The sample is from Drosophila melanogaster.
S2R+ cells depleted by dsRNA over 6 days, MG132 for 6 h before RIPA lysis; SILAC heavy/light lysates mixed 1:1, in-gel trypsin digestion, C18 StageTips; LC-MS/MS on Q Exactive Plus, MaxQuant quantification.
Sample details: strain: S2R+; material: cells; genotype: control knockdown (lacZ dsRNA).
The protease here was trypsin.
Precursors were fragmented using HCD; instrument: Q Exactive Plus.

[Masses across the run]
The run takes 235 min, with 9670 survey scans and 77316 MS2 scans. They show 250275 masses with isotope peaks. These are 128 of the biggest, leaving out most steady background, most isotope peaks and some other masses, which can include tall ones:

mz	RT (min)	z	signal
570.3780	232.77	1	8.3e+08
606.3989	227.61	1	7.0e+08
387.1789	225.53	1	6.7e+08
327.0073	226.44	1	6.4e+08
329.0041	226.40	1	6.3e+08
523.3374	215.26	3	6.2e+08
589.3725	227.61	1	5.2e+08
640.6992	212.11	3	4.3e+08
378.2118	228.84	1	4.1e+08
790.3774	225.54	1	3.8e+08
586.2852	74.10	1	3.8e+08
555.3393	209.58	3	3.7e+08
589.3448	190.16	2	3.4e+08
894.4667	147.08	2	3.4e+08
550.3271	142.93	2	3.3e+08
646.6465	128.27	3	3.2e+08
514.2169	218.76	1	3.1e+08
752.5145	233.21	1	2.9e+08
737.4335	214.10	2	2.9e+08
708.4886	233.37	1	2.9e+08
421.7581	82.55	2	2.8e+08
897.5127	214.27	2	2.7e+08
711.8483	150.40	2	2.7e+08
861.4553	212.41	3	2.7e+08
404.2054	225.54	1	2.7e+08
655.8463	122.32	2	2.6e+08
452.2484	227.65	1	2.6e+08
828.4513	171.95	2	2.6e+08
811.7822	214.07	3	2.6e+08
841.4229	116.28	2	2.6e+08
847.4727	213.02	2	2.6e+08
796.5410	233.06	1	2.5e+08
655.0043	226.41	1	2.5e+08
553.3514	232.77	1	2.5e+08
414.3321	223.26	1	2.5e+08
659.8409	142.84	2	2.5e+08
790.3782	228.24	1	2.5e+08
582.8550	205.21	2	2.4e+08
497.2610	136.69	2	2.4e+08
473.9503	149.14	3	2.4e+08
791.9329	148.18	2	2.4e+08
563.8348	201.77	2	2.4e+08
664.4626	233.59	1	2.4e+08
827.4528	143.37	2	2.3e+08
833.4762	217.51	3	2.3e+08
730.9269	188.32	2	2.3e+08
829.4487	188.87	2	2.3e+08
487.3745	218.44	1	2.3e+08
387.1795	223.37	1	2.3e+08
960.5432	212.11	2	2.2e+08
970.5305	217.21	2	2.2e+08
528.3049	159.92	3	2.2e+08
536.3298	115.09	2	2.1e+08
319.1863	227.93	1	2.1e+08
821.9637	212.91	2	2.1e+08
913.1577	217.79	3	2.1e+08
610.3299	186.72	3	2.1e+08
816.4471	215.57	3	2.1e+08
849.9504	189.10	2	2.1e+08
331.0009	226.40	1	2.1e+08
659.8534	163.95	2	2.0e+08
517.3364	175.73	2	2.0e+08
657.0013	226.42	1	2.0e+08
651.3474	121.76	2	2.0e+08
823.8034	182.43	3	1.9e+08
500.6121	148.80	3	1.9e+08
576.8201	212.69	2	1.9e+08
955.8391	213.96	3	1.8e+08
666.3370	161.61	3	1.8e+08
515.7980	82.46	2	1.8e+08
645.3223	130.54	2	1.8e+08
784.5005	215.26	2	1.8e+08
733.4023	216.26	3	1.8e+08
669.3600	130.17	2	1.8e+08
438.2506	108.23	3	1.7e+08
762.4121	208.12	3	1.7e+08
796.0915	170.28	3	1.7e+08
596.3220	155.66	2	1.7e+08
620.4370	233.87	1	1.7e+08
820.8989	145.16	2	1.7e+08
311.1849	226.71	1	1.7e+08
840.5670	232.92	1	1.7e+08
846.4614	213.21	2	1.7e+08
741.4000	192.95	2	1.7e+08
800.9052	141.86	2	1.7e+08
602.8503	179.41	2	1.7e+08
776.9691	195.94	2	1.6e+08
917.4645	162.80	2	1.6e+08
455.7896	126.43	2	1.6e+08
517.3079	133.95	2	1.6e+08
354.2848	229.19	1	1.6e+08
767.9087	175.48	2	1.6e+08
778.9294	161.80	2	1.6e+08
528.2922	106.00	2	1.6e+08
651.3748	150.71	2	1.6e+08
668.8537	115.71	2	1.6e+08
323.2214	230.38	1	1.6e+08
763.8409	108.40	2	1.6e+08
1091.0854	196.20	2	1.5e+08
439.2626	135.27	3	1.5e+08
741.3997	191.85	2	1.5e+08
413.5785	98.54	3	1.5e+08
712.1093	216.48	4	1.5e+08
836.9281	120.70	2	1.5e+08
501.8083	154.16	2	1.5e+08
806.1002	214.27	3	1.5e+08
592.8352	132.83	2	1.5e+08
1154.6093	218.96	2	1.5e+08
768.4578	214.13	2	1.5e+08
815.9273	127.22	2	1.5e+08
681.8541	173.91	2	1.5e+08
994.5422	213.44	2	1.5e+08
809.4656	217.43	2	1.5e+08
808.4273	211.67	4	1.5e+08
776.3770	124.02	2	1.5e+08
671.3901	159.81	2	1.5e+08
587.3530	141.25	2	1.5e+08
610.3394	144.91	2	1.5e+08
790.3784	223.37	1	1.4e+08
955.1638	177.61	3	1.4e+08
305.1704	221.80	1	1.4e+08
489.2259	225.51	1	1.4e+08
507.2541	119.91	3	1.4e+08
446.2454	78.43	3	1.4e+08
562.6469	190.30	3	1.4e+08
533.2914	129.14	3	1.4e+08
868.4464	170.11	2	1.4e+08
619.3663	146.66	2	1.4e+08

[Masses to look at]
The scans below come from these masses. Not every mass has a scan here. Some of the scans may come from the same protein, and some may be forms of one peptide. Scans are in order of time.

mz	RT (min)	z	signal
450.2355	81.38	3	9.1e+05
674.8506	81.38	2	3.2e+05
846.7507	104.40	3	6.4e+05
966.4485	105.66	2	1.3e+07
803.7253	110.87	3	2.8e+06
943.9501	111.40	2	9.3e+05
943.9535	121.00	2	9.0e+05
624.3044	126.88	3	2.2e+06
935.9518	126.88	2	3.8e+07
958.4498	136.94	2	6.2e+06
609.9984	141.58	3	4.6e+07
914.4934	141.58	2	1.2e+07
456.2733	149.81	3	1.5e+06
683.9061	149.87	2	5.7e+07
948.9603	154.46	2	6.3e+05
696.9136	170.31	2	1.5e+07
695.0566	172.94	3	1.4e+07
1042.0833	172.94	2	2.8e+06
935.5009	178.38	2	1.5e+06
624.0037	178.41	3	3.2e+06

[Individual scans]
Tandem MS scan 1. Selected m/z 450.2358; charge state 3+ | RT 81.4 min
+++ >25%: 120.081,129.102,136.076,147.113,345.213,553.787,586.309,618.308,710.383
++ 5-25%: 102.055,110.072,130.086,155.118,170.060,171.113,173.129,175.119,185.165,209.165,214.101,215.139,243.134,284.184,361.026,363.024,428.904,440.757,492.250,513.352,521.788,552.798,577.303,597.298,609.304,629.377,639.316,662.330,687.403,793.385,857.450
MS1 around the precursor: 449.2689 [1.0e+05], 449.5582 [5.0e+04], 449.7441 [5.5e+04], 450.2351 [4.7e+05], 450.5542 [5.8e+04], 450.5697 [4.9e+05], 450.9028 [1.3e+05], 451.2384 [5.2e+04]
Fragment ions:
* 147.113 = y1
* 345.213 = y3
* 492.250 = y4
* 639.316 = y5
* 553.787 = y9^2+
* 618.308 = y10^2+
* 243.134 = b2
* 710.383 = b6
* 857.450 = b7
* 129.102 = y1-18
* 130.086 = y1-17
* 521.788 = y9-64^2+
* 586.309 = y10-64^2+
* 609.304 = y10-18^2+
* 215.139 = a2
* 428.904 = prec-64^3+
* 102.055 = Imm-E
* 120.081 = Imm-F
Candidates:
  IERPVDFM(+15.99)PTK: 98%
Source protein: Acetyl-CoA carboxylase, isoform A (Acc, A1Z784)

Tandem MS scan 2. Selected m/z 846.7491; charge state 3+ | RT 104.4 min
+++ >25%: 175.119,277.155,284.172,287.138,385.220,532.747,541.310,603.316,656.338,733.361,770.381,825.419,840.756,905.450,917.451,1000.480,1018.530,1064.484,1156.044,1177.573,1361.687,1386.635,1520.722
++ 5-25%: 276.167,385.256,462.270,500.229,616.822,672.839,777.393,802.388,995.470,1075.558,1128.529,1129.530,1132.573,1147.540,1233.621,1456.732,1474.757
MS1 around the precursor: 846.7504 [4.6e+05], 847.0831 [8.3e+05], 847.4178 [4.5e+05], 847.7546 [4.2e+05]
Fragment ions:
* 284.172 = y2
* 385.220 = y3
* 541.310 = y5
* 656.338 = y6
* 770.381 = y7
* 917.451 = y8
* 1064.484 = y9
* 532.747 = y9^2+
* 1177.573 = y10
* 1520.722 = y14
* 995.470 = y18^2+
* 1156.044 = y21^2+
* 462.270 = b4
* 777.393 = b7
* 905.450 = b8
* 1018.530 = b9
* 1075.558 = b10
* 1132.573 = b11
* 1233.621 = b12
* 1361.687 = b13
* 1474.757 = b14
* 1000.480 = y9-64
* 1147.540 = y21-17^2+
* 672.839 = b13-17^2+
* 825.419 = prec-64^3+
* 840.756 = prec-18^3+
Candidates:
  KVYASNNQLGGTQIM(+15.99)FNN(+0.98)GVTHK: 99%
Source protein: Acetyl-CoA carboxylase, isoform A (Acc, A1Z784)

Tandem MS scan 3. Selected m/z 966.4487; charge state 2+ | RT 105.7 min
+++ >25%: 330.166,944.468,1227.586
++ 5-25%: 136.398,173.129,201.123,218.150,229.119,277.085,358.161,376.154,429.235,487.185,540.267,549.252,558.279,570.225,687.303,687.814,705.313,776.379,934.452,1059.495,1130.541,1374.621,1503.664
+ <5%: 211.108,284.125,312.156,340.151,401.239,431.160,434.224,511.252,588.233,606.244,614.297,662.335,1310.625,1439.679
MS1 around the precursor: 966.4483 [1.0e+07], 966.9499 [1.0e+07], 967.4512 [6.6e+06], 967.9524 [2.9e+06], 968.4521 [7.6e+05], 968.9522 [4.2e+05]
Fragment ions:
* 218.150 = y2
* 434.224 = y4
* 549.252 = y5
* 662.335 = y6
* 776.379 = y7
* 944.468 = y9
* 1059.495 = y10
* 1130.541 = y11
* 1227.586 = y12
* 614.297 = y12^2+
* 1374.621 = y13
* 687.814 = y13^2+
* 1503.664 = y14
* 201.123 = b2
* 330.166 = b3
* 429.235 = b4
* 558.279 = b5
* 705.313 = b6
* 1310.625 = y13-64
* 312.156 = b3-18
* 540.267 = b5-18
* 687.303 = b6-18
* 173.129 = a2
* 401.239 = a4
* 934.452 = prec-64^2+
* 211.108 = internal-VE-18
* 229.119 = internal-VE
* 277.085 = internal-EM(+15.99)
* 284.125 = internal-PAD
* 340.151 = internal-EVE-18
* 358.161 = internal-EVE
* 376.154 = internal-VEM(+15.99)
* 431.160 = internal-M(+15.99)PAD
* 511.252 = internal-PANLD
Candidates:
  TVEVEM(+15.99)PADPANLDSEAK: 99%
Source protein: Acetyl-CoA carboxylase, isoform A (Acc, A1Z784)

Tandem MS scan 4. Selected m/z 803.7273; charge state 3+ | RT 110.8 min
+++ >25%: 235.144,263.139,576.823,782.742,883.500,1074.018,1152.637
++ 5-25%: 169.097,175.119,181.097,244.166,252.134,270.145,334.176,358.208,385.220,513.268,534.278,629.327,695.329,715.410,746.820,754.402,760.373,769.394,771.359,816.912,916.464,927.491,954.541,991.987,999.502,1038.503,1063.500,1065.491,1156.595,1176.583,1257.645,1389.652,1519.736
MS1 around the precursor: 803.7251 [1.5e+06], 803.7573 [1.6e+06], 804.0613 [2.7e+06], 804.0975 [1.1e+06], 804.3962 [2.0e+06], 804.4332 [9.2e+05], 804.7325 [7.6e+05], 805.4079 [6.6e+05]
Fragment ions:
* 385.220 = y3
* 769.394 = y7
* 916.464 = y8
* 1063.500 = y9
* 1176.583 = y10
* 1519.736 = y14
* 760.373 = y14^2+
* 816.912 = y15^2+
* 1038.503 = y19^2+
* 1074.018 = y20^2+
* 263.139 = b2
* 334.176 = b3
* 999.502 = y9-64
* 235.144 = a2
Candidates:
  VYASNNQLGGTQIM(+15.99)FNNGVTHK: 90%
Source protein: Acetyl-CoA carboxylase, isoform A (Acc, A1Z784)

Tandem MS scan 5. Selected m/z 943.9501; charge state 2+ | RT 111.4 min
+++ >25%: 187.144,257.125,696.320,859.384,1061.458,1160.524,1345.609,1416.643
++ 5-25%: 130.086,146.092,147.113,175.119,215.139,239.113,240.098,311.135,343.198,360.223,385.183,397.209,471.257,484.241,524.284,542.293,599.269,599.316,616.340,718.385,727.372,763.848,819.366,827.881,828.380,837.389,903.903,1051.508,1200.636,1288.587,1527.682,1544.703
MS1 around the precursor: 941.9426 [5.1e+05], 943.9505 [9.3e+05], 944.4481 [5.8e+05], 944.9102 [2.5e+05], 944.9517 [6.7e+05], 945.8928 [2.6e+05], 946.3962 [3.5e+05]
Fragment ions:
* 147.113 = y1
* 397.209 = y3
* 484.241 = y4
* 599.269 = y5
* 696.320 = y6
* 859.384 = y7
* 1061.458 = y8
* 1160.524 = y9
* 1288.587 = y10
* 1345.609 = y11
* 1416.643 = y12
* 1544.703 = y13
* 215.139 = b2
* 343.198 = b3
* 471.257 = b4
* 542.293 = b5
* 599.316 = b6
* 727.372 = b7
* 130.086 = y1-17
* 1527.682 = y13-17
* 763.848 = y13-18^2+
* 827.881 = y14-18^2+
* 524.284 = b5-18
* 187.144 = a2
* 257.125 = internal-QQ
* 385.183 = internal-QQAG
* 828.380 = y14-18^2+ 13C
Candidates:
  TLQQAGQVW(+15.99)YPDSSYK: 90%
Source protein: Acetyl-CoA carboxylase, isoform A (Acc, A1Z784)

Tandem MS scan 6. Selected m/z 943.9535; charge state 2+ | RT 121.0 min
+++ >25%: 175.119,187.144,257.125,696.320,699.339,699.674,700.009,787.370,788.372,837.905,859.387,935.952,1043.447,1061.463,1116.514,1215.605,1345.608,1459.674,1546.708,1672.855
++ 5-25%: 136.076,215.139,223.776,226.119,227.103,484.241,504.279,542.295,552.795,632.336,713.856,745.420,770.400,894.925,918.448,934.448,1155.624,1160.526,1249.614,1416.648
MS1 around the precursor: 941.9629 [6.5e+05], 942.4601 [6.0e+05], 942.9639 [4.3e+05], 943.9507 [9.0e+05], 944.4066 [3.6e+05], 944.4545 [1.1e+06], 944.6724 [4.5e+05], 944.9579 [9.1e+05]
Same precursor as scan 5, but 10 min later. Recurring here: scan 5's b5, y4, y6, y7, y8, y9, y11 and y12.
Fragment ions:
* 484.241 = y4
* 696.320 = y6
* 859.387 = y7
* 1061.463 = y8
* 1160.526 = y9
* 1345.608 = y11
* 1416.648 = y12
* 215.139 = b2
* 542.295 = b5
* 1043.447 = y8-18
* 187.144 = a2
* 257.125 = internal-QAG
* 136.076 = Imm-Y
Candidates:
  TLQQAGQVW(+15.99)YPDSSYK: 90%
Source protein: Acetyl-CoA carboxylase, isoform A (Acc, A1Z784)

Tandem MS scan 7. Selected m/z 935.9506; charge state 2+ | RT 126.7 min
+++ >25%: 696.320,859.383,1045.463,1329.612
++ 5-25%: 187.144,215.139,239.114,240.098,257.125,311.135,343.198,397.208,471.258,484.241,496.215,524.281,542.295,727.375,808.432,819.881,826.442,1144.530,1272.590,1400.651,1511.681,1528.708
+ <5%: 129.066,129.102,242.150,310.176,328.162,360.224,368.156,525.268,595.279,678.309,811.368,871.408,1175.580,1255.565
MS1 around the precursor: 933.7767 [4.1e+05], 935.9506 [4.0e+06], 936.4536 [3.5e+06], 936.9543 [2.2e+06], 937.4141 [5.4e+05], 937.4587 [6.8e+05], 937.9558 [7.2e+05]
Against scan 5, this peptide measures about 16.00 Da lighter. Shared peaks include that scan's b3, b4, b5, b7, y3, y4, y6 and y7. Shifted by that mass: scan 5's y8 to 1045.463, y9 to 1144.530, y10 to 1272.590, y11 to 1329.612, y12 to 1400.651.
Fragment ions:
* 310.176 = y2
* 397.208 = y3
* 484.241 = y4
* 696.320 = y6
* 859.383 = y7
* 1045.463 = y8
* 1144.530 = y9
* 1272.590 = y10
* 1329.612 = y11
* 1400.651 = y12
* 1528.708 = y13
* 215.139 = b2
* 343.198 = b3
* 471.258 = b4
* 542.295 = b5
* 727.375 = b7
* 826.442 = b8
* 1175.580 = b10
* 129.102 = y1-18
* 678.309 = y6-18
* 1255.565 = y10-17
* 1511.681 = y13-17
* 819.881 = y14-18^2+
* 524.281 = b5-18
* 525.268 = b5-17
* 808.432 = b8-18
* 187.144 = a2
* 129.066 = internal-AG
* 242.150 = internal-LQ
* 257.125 = internal-QQ
* 328.162 = internal-QQA
Candidates:
  TLQQAGQVWYPDSSYK: 99%
Source protein: Acetyl-CoA carboxylase, isoform A (Acc, A1Z784)

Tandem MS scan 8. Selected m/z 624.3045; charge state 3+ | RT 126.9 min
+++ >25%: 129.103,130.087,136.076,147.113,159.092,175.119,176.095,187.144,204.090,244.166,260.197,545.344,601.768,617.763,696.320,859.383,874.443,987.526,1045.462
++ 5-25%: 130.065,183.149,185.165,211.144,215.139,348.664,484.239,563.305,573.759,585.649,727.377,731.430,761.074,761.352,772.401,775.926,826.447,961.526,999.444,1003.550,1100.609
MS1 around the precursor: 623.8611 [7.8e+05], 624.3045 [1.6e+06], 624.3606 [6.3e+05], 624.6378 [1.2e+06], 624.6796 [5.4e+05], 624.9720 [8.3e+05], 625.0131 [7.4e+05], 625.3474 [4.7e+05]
Same neutral mass as scan 7, in a different charge state and at about the same time. The peaks in common include scan 7's b2, b7, b8, y4, y6, y7 and y8.
Fragment ions:
* 147.113 = y1
* 484.239 = y4
* 696.320 = y6
* 348.664 = y6^2+
* 859.383 = y7
* 1045.462 = y8
* 215.139 = b2
* 727.377 = b7
* 826.447 = b8
* 129.103 = y1-18
* 130.087 = y1-17
* 187.144 = a2
* 136.076 = Imm-Y
* 159.092 = Imm-W
Candidates:
  TLQQAGQVWYPDSSYK: 90%
Source protein: Acetyl-CoA carboxylase, isoform A (Acc, A1Z784)

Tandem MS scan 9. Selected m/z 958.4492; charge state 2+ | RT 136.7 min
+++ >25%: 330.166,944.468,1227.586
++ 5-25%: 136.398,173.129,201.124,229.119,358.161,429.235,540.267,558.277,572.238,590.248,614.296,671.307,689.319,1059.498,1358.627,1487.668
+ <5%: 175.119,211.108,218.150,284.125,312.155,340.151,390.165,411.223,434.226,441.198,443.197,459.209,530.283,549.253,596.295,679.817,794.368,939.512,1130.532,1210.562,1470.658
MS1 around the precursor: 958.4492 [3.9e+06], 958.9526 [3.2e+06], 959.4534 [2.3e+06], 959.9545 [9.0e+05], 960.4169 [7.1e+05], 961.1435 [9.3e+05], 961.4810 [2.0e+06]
Against scan 3, this peptide measures about 16.00 Da lighter. The peaks in common include that scan's y2, y4, y5, y9, y10, y11, y12 and y12^2+. Shifted by that mass, divided by the ion's charge: scan 3's b6 to 689.319, y13 to 1358.627, y13^2+ to 679.817, y14 to 1487.668.
Fragment ions:
* 218.150 = y2
* 434.226 = y4
* 549.253 = y5
* 944.468 = y9
* 1059.498 = y10
* 1130.532 = y11
* 1227.586 = y12
* 614.296 = y12^2+
* 1358.627 = y13
* 679.817 = y13^2+
* 1487.668 = y14
* 201.124 = b2
* 330.166 = b3
* 429.235 = b4
* 558.277 = b5
* 689.319 = b6
* 1210.562 = y12-17
* 312.155 = b3-18
* 411.223 = b4-18
* 540.267 = b5-18
* 671.307 = b6-18
* 173.129 = a2
* 530.283 = a5
* 211.108 = internal-VE-18
* 229.119 = internal-VE
* 284.125 = internal-PAD
* 340.151 = internal-EVE-18
* 358.161 = internal-EVE
Candidates:
  TVEVEMPADPANLDSEAK: 99%
Source protein: Acetyl-CoA carboxylase, isoform A (Acc, A1Z784)

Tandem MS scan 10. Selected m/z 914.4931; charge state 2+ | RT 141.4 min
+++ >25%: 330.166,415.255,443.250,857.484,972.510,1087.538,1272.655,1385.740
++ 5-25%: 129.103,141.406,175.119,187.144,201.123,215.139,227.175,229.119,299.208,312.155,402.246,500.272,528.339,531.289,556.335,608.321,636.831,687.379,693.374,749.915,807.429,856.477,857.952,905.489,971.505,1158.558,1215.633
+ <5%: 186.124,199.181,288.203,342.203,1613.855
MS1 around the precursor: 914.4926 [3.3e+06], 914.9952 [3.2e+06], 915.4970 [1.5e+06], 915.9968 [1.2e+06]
Fragment ions:
* 175.119 = y1
* 288.203 = y2
* 402.246 = y3
* 531.289 = y4
* 687.379 = y6
* 857.484 = y8
* 972.510 = y9
* 1087.538 = y10
* 1215.633 = y11
* 608.321 = y11^2+
* 1272.655 = y12
* 636.831 = y12^2+
* 1385.740 = y13
* 693.374 = y13^2+
* 749.915 = y14^2+
* 1613.855 = y15
* 807.429 = y15^2+
* 857.952 = y16^2+
* 215.139 = b2
* 330.166 = b3
* 443.250 = b4
* 556.335 = b5
* 856.477 = b8
* 971.505 = b9
* 312.155 = b3-18
* 187.144 = a2
* 415.255 = a4
* 528.339 = a5
* 905.489 = prec-18^2+
* 186.124 = internal-GK
* 199.181 = internal-II-28
* 201.123 = internal-DI-28
* 227.175 = internal-II
* 229.119 = internal-DI
* 299.208 = internal-IGK
* 342.203 = internal-DII
Candidates:
  ITDIIGKDDGLGVENLR: 99%
Source protein: Acetyl-CoA carboxylase, isoform A (Acc, A1Z784)

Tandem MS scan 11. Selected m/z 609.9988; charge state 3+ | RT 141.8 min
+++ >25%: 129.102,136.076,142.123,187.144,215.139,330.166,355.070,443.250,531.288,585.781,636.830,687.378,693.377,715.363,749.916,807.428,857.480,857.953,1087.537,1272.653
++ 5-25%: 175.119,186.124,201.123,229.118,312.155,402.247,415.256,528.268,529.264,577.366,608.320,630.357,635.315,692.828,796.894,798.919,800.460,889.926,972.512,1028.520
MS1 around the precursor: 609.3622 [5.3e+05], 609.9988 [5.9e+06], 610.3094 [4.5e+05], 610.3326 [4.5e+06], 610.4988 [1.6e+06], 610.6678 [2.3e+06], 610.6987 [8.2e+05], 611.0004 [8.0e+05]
The same neutral mass as scan 10, at another charge and at about the same time. The peaks in common include scan 10's y10, y11^2+, y12, y12^2+, y13^2+, y14^2+, y15^2+ and y16^2+.
Fragment ions:
* 175.119 = y1
* 402.247 = y3
* 531.288 = y4
* 630.357 = y5
* 687.378 = y6
* 800.460 = y7
* 857.480 = y8
* 972.512 = y9
* 1087.537 = y10
* 608.320 = y11^2+
* 1272.653 = y12
* 636.830 = y12^2+
* 693.377 = y13^2+
* 749.916 = y14^2+
* 807.428 = y15^2+
* 857.953 = y16^2+
* 215.139 = b2
* 330.166 = b3
* 443.250 = b4
* 1028.520 = b10
* 798.919 = y15-17^2+
* 312.155 = b3-18
* 187.144 = a2
* 415.256 = a4
* 186.124 = internal-GK
* 201.123 = internal-DI-28
* 229.118 = internal-DI
Candidates:
  ITDIIGKDDGLGVENLR: 99%
Source protein: Acetyl-CoA carboxylase, isoform A (Acc, A1Z784)

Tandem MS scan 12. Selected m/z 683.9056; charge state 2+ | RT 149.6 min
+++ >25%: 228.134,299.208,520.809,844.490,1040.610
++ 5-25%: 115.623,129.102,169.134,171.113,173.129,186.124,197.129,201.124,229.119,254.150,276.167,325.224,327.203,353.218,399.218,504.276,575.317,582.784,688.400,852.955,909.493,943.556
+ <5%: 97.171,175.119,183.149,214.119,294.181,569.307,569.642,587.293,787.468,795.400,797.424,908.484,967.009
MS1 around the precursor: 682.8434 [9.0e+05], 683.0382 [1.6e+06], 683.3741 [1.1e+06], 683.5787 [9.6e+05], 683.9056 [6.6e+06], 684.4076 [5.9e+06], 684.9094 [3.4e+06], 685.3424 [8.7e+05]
Fragment ions:
* 175.119 = y1
* 276.167 = y2
* 504.276 = y4
* 575.317 = y5
* 688.400 = y6
* 787.468 = y7
* 844.490 = y8
* 943.556 = y9
* 1040.610 = y10
* 520.809 = y10^2+
* 171.113 = b2
* 228.134 = b3
* 327.203 = b4
* 299.208 = a4
* 169.134 = internal-VP-28
* 197.129 = internal-VP
* 201.124 = internal-VE-28
* 214.119 = internal-GGV
* 229.119 = internal-VE
* 254.150 = internal-GVP
* 353.218 = internal-GVPV
Candidates:
  LGGVPVGVIAVETR: 99%
Source protein: Acetyl-CoA carboxylase, isoform A (Acc, A1Z784)

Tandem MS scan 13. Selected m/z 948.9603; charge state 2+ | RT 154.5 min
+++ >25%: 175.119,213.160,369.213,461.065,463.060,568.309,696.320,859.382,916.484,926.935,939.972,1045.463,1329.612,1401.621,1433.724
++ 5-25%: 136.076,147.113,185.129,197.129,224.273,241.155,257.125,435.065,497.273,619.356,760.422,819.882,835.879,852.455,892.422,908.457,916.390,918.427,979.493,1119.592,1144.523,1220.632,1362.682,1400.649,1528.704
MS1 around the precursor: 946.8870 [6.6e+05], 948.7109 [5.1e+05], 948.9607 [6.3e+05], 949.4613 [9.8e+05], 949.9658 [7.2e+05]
Against scan 8, this peptide measures about 26.01 Da heavier. Recurring here: that scan's y1, y6, y7 and y8. Shifted by that mass: that scan's b2 to 241.155, b8 to 852.455.
Fragment ions:
* 147.113 = y1
* 696.320 = y6
* 859.382 = y7
* 1045.463 = y8
* 1144.523 = y9
* 1329.612 = y11
* 1400.649 = y12
* 1528.704 = y13
* 241.155 = b2
* 369.213 = b3
* 497.273 = b4
* 568.309 = b5
* 852.455 = b8
* 819.882 = y14-18^2+
* 213.160 = a2
* 257.125 = internal-QQ
* 136.076 = Imm-Y
Candidates:
  (+26.02)-TLQQAGQVWYPDSSYK: 85%
Source protein: Acetyl-CoA carboxylase, isoform A (Acc, A1Z784)

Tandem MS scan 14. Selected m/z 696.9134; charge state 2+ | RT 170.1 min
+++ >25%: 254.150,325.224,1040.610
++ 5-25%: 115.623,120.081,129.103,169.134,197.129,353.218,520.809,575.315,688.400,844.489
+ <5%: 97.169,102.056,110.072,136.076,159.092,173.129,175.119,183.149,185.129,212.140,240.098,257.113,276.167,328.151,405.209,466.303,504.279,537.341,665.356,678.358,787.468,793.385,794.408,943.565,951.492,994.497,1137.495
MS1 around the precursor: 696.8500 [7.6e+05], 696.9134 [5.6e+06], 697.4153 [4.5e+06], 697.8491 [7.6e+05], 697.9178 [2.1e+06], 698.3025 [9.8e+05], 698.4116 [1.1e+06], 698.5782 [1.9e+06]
Relative to scan 12, this peptide measures about 26.02 Da heavier. Shared peaks include scan 12's y4, y5, y6, y7, y8, y9, y10 and y10^2+. Shifted by that mass: scan 12's b2 to 197.129, b3 to 254.150, b4 to 353.218.
Fragment ions:
* 175.119 = y1
* 276.167 = y2
* 405.209 = y3
* 504.279 = y4
* 575.315 = y5
* 688.400 = y6
* 787.468 = y7
* 844.489 = y8
* 943.565 = y9
* 1040.610 = y10
* 520.809 = y10^2+
* 197.129 = b2
* 254.150 = b3
* 353.218 = b4
* 169.134 = a2
* 325.224 = a4
* 185.129 = internal-IA
* 466.303 = internal-PVGVI
* 537.341 = internal-PVGVIA
* 102.056 = Imm-E
Candidates:
  (+26.02)-LGGVPVGVIAVETR: 90%
Source protein: Acetyl-CoA carboxylase, isoform A (Acc, A1Z784)

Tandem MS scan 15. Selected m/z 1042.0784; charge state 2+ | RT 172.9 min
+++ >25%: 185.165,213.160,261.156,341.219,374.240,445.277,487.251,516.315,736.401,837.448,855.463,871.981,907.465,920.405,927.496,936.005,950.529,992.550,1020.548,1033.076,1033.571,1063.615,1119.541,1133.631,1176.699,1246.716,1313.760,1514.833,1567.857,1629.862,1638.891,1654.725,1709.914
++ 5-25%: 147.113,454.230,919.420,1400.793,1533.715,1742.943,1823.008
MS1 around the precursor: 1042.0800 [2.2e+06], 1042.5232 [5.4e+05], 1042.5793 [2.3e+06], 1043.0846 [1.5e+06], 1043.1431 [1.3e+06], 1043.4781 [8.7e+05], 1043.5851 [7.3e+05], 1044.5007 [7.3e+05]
Fragment ions:
* 147.113 = y1
* 261.156 = y2
* 374.240 = y3
* 445.277 = y4
* 516.315 = y5
* 736.401 = y7
* 837.448 = y8
* 950.529 = y9
* 1063.615 = y10
* 1176.699 = y11
* 1313.760 = y12
* 1400.793 = y13
* 1514.833 = y14
* 1629.862 = y15
* 1742.943 = y16
* 871.981 = y16^2+
* 936.005 = y17^2+
* 992.550 = y18^2+
* 213.160 = b2
* 341.219 = b3
* 907.465 = b8
* 1020.548 = b9
* 1133.631 = b10
* 1246.716 = b11
* 1567.857 = b14
* 1638.891 = b15
* 1709.914 = b16
* 855.463 = b16^2+
* 1823.008 = b17
* 927.496 = y17-17^2+
* 185.165 = a2
* 1033.076 = prec-18^2+
* 1033.571 = prec-17^2+
Candidates:
  VIQIDNSHIILTGYAALNK: 99%
Source protein: Acetyl-CoA carboxylase, isoform A (Acc, A1Z784)

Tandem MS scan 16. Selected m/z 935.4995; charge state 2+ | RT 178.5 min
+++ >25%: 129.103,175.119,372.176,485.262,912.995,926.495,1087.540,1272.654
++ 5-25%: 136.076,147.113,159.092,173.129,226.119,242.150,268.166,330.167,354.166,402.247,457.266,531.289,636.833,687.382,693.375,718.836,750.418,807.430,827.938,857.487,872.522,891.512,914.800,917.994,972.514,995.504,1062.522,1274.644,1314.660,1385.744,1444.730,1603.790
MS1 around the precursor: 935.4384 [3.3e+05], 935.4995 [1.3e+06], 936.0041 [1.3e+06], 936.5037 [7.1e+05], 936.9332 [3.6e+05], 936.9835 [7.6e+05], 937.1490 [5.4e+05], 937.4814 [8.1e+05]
Against scan 11, the neutral mass is about 42.01 Da heavier. The peaks in common include that scan's y6, y8, y9, y10, y12, y12^2+, y13^2+ and y15^2+. Moved by the same mass: that scan's b3 to 372.176, b4 to 485.262.
Fragment ions:
* 175.119 = y1
* 402.247 = y3
* 531.289 = y4
* 687.382 = y6
* 857.487 = y8
* 972.514 = y9
* 1087.540 = y10
* 1272.654 = y12
* 636.833 = y12^2+
* 1385.744 = y13
* 693.375 = y13^2+
* 807.430 = y15^2+
* 372.176 = b3
* 485.262 = b4
* 354.166 = b3-18
* 995.504 = b9-18
* 457.266 = a4
* 926.495 = prec-18^2+
* 330.167 = internal-TDI
Candidates:
  (+42.01)-ITDIIGKDDGLGVENLR: 85%
Source protein: Acetyl-CoA carboxylase, isoform A (Acc, A1Z784)

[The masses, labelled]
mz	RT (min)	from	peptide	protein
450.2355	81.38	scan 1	IERPVDFM(+15.99)PTK	Acc
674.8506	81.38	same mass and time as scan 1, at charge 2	IERPVDFM(+15.99)PTK	Acc
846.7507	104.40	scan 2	KVYASNNQLGGTQIM(+15.99)FNN(+0.98)GVTHK	Acc
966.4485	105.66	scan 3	TVEVEM(+15.99)PADPANLDSEAK	Acc
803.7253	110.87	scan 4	VYASNNQLGGTQIM(+15.99)FNNGVTHK	Acc
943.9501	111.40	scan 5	TLQQAGQVW(+15.99)YPDSSYK	Acc
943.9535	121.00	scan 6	TLQQAGQVW(+15.99)YPDSSYK	Acc
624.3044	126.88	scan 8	TLQQAGQVWYPDSSYK	Acc
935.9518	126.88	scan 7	TLQQAGQVWYPDSSYK	Acc
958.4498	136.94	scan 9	TVEVEMPADPANLDSEAK	Acc
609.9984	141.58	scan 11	ITDIIGKDDGLGVENLR	Acc
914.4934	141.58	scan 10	ITDIIGKDDGLGVENLR	Acc
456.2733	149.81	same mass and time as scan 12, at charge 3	LGGVPVGVIAVETR	Acc
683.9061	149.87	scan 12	LGGVPVGVIAVETR	Acc
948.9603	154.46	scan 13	(+26.02)-TLQQAGQVWYPDSSYK	Acc
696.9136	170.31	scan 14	(+26.02)-LGGVPVGVIAVETR	Acc
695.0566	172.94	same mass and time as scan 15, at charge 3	VIQIDNSHIILTGYAALNK	Acc
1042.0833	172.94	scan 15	VIQIDNSHIILTGYAALNK	Acc
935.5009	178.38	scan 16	(+42.01)-ITDIIGKDDGLGVENLR	Acc
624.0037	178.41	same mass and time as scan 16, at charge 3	(+42.01)-ITDIIGKDDGLGVENLR	Acc

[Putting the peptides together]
- Scans 1, 2, 3, 4, 5, 6, 7, 8, 9, 10, 11, 12, 13, 14, 15 and 16: 8 peptides of Acetyl-CoA carboxylase, isoform A (Acc, A1Z784). These scans cover residues 1913-1929, 1969-1987, 1992-2014, 2050-2060 and 2109-2156 of its 2482 residues.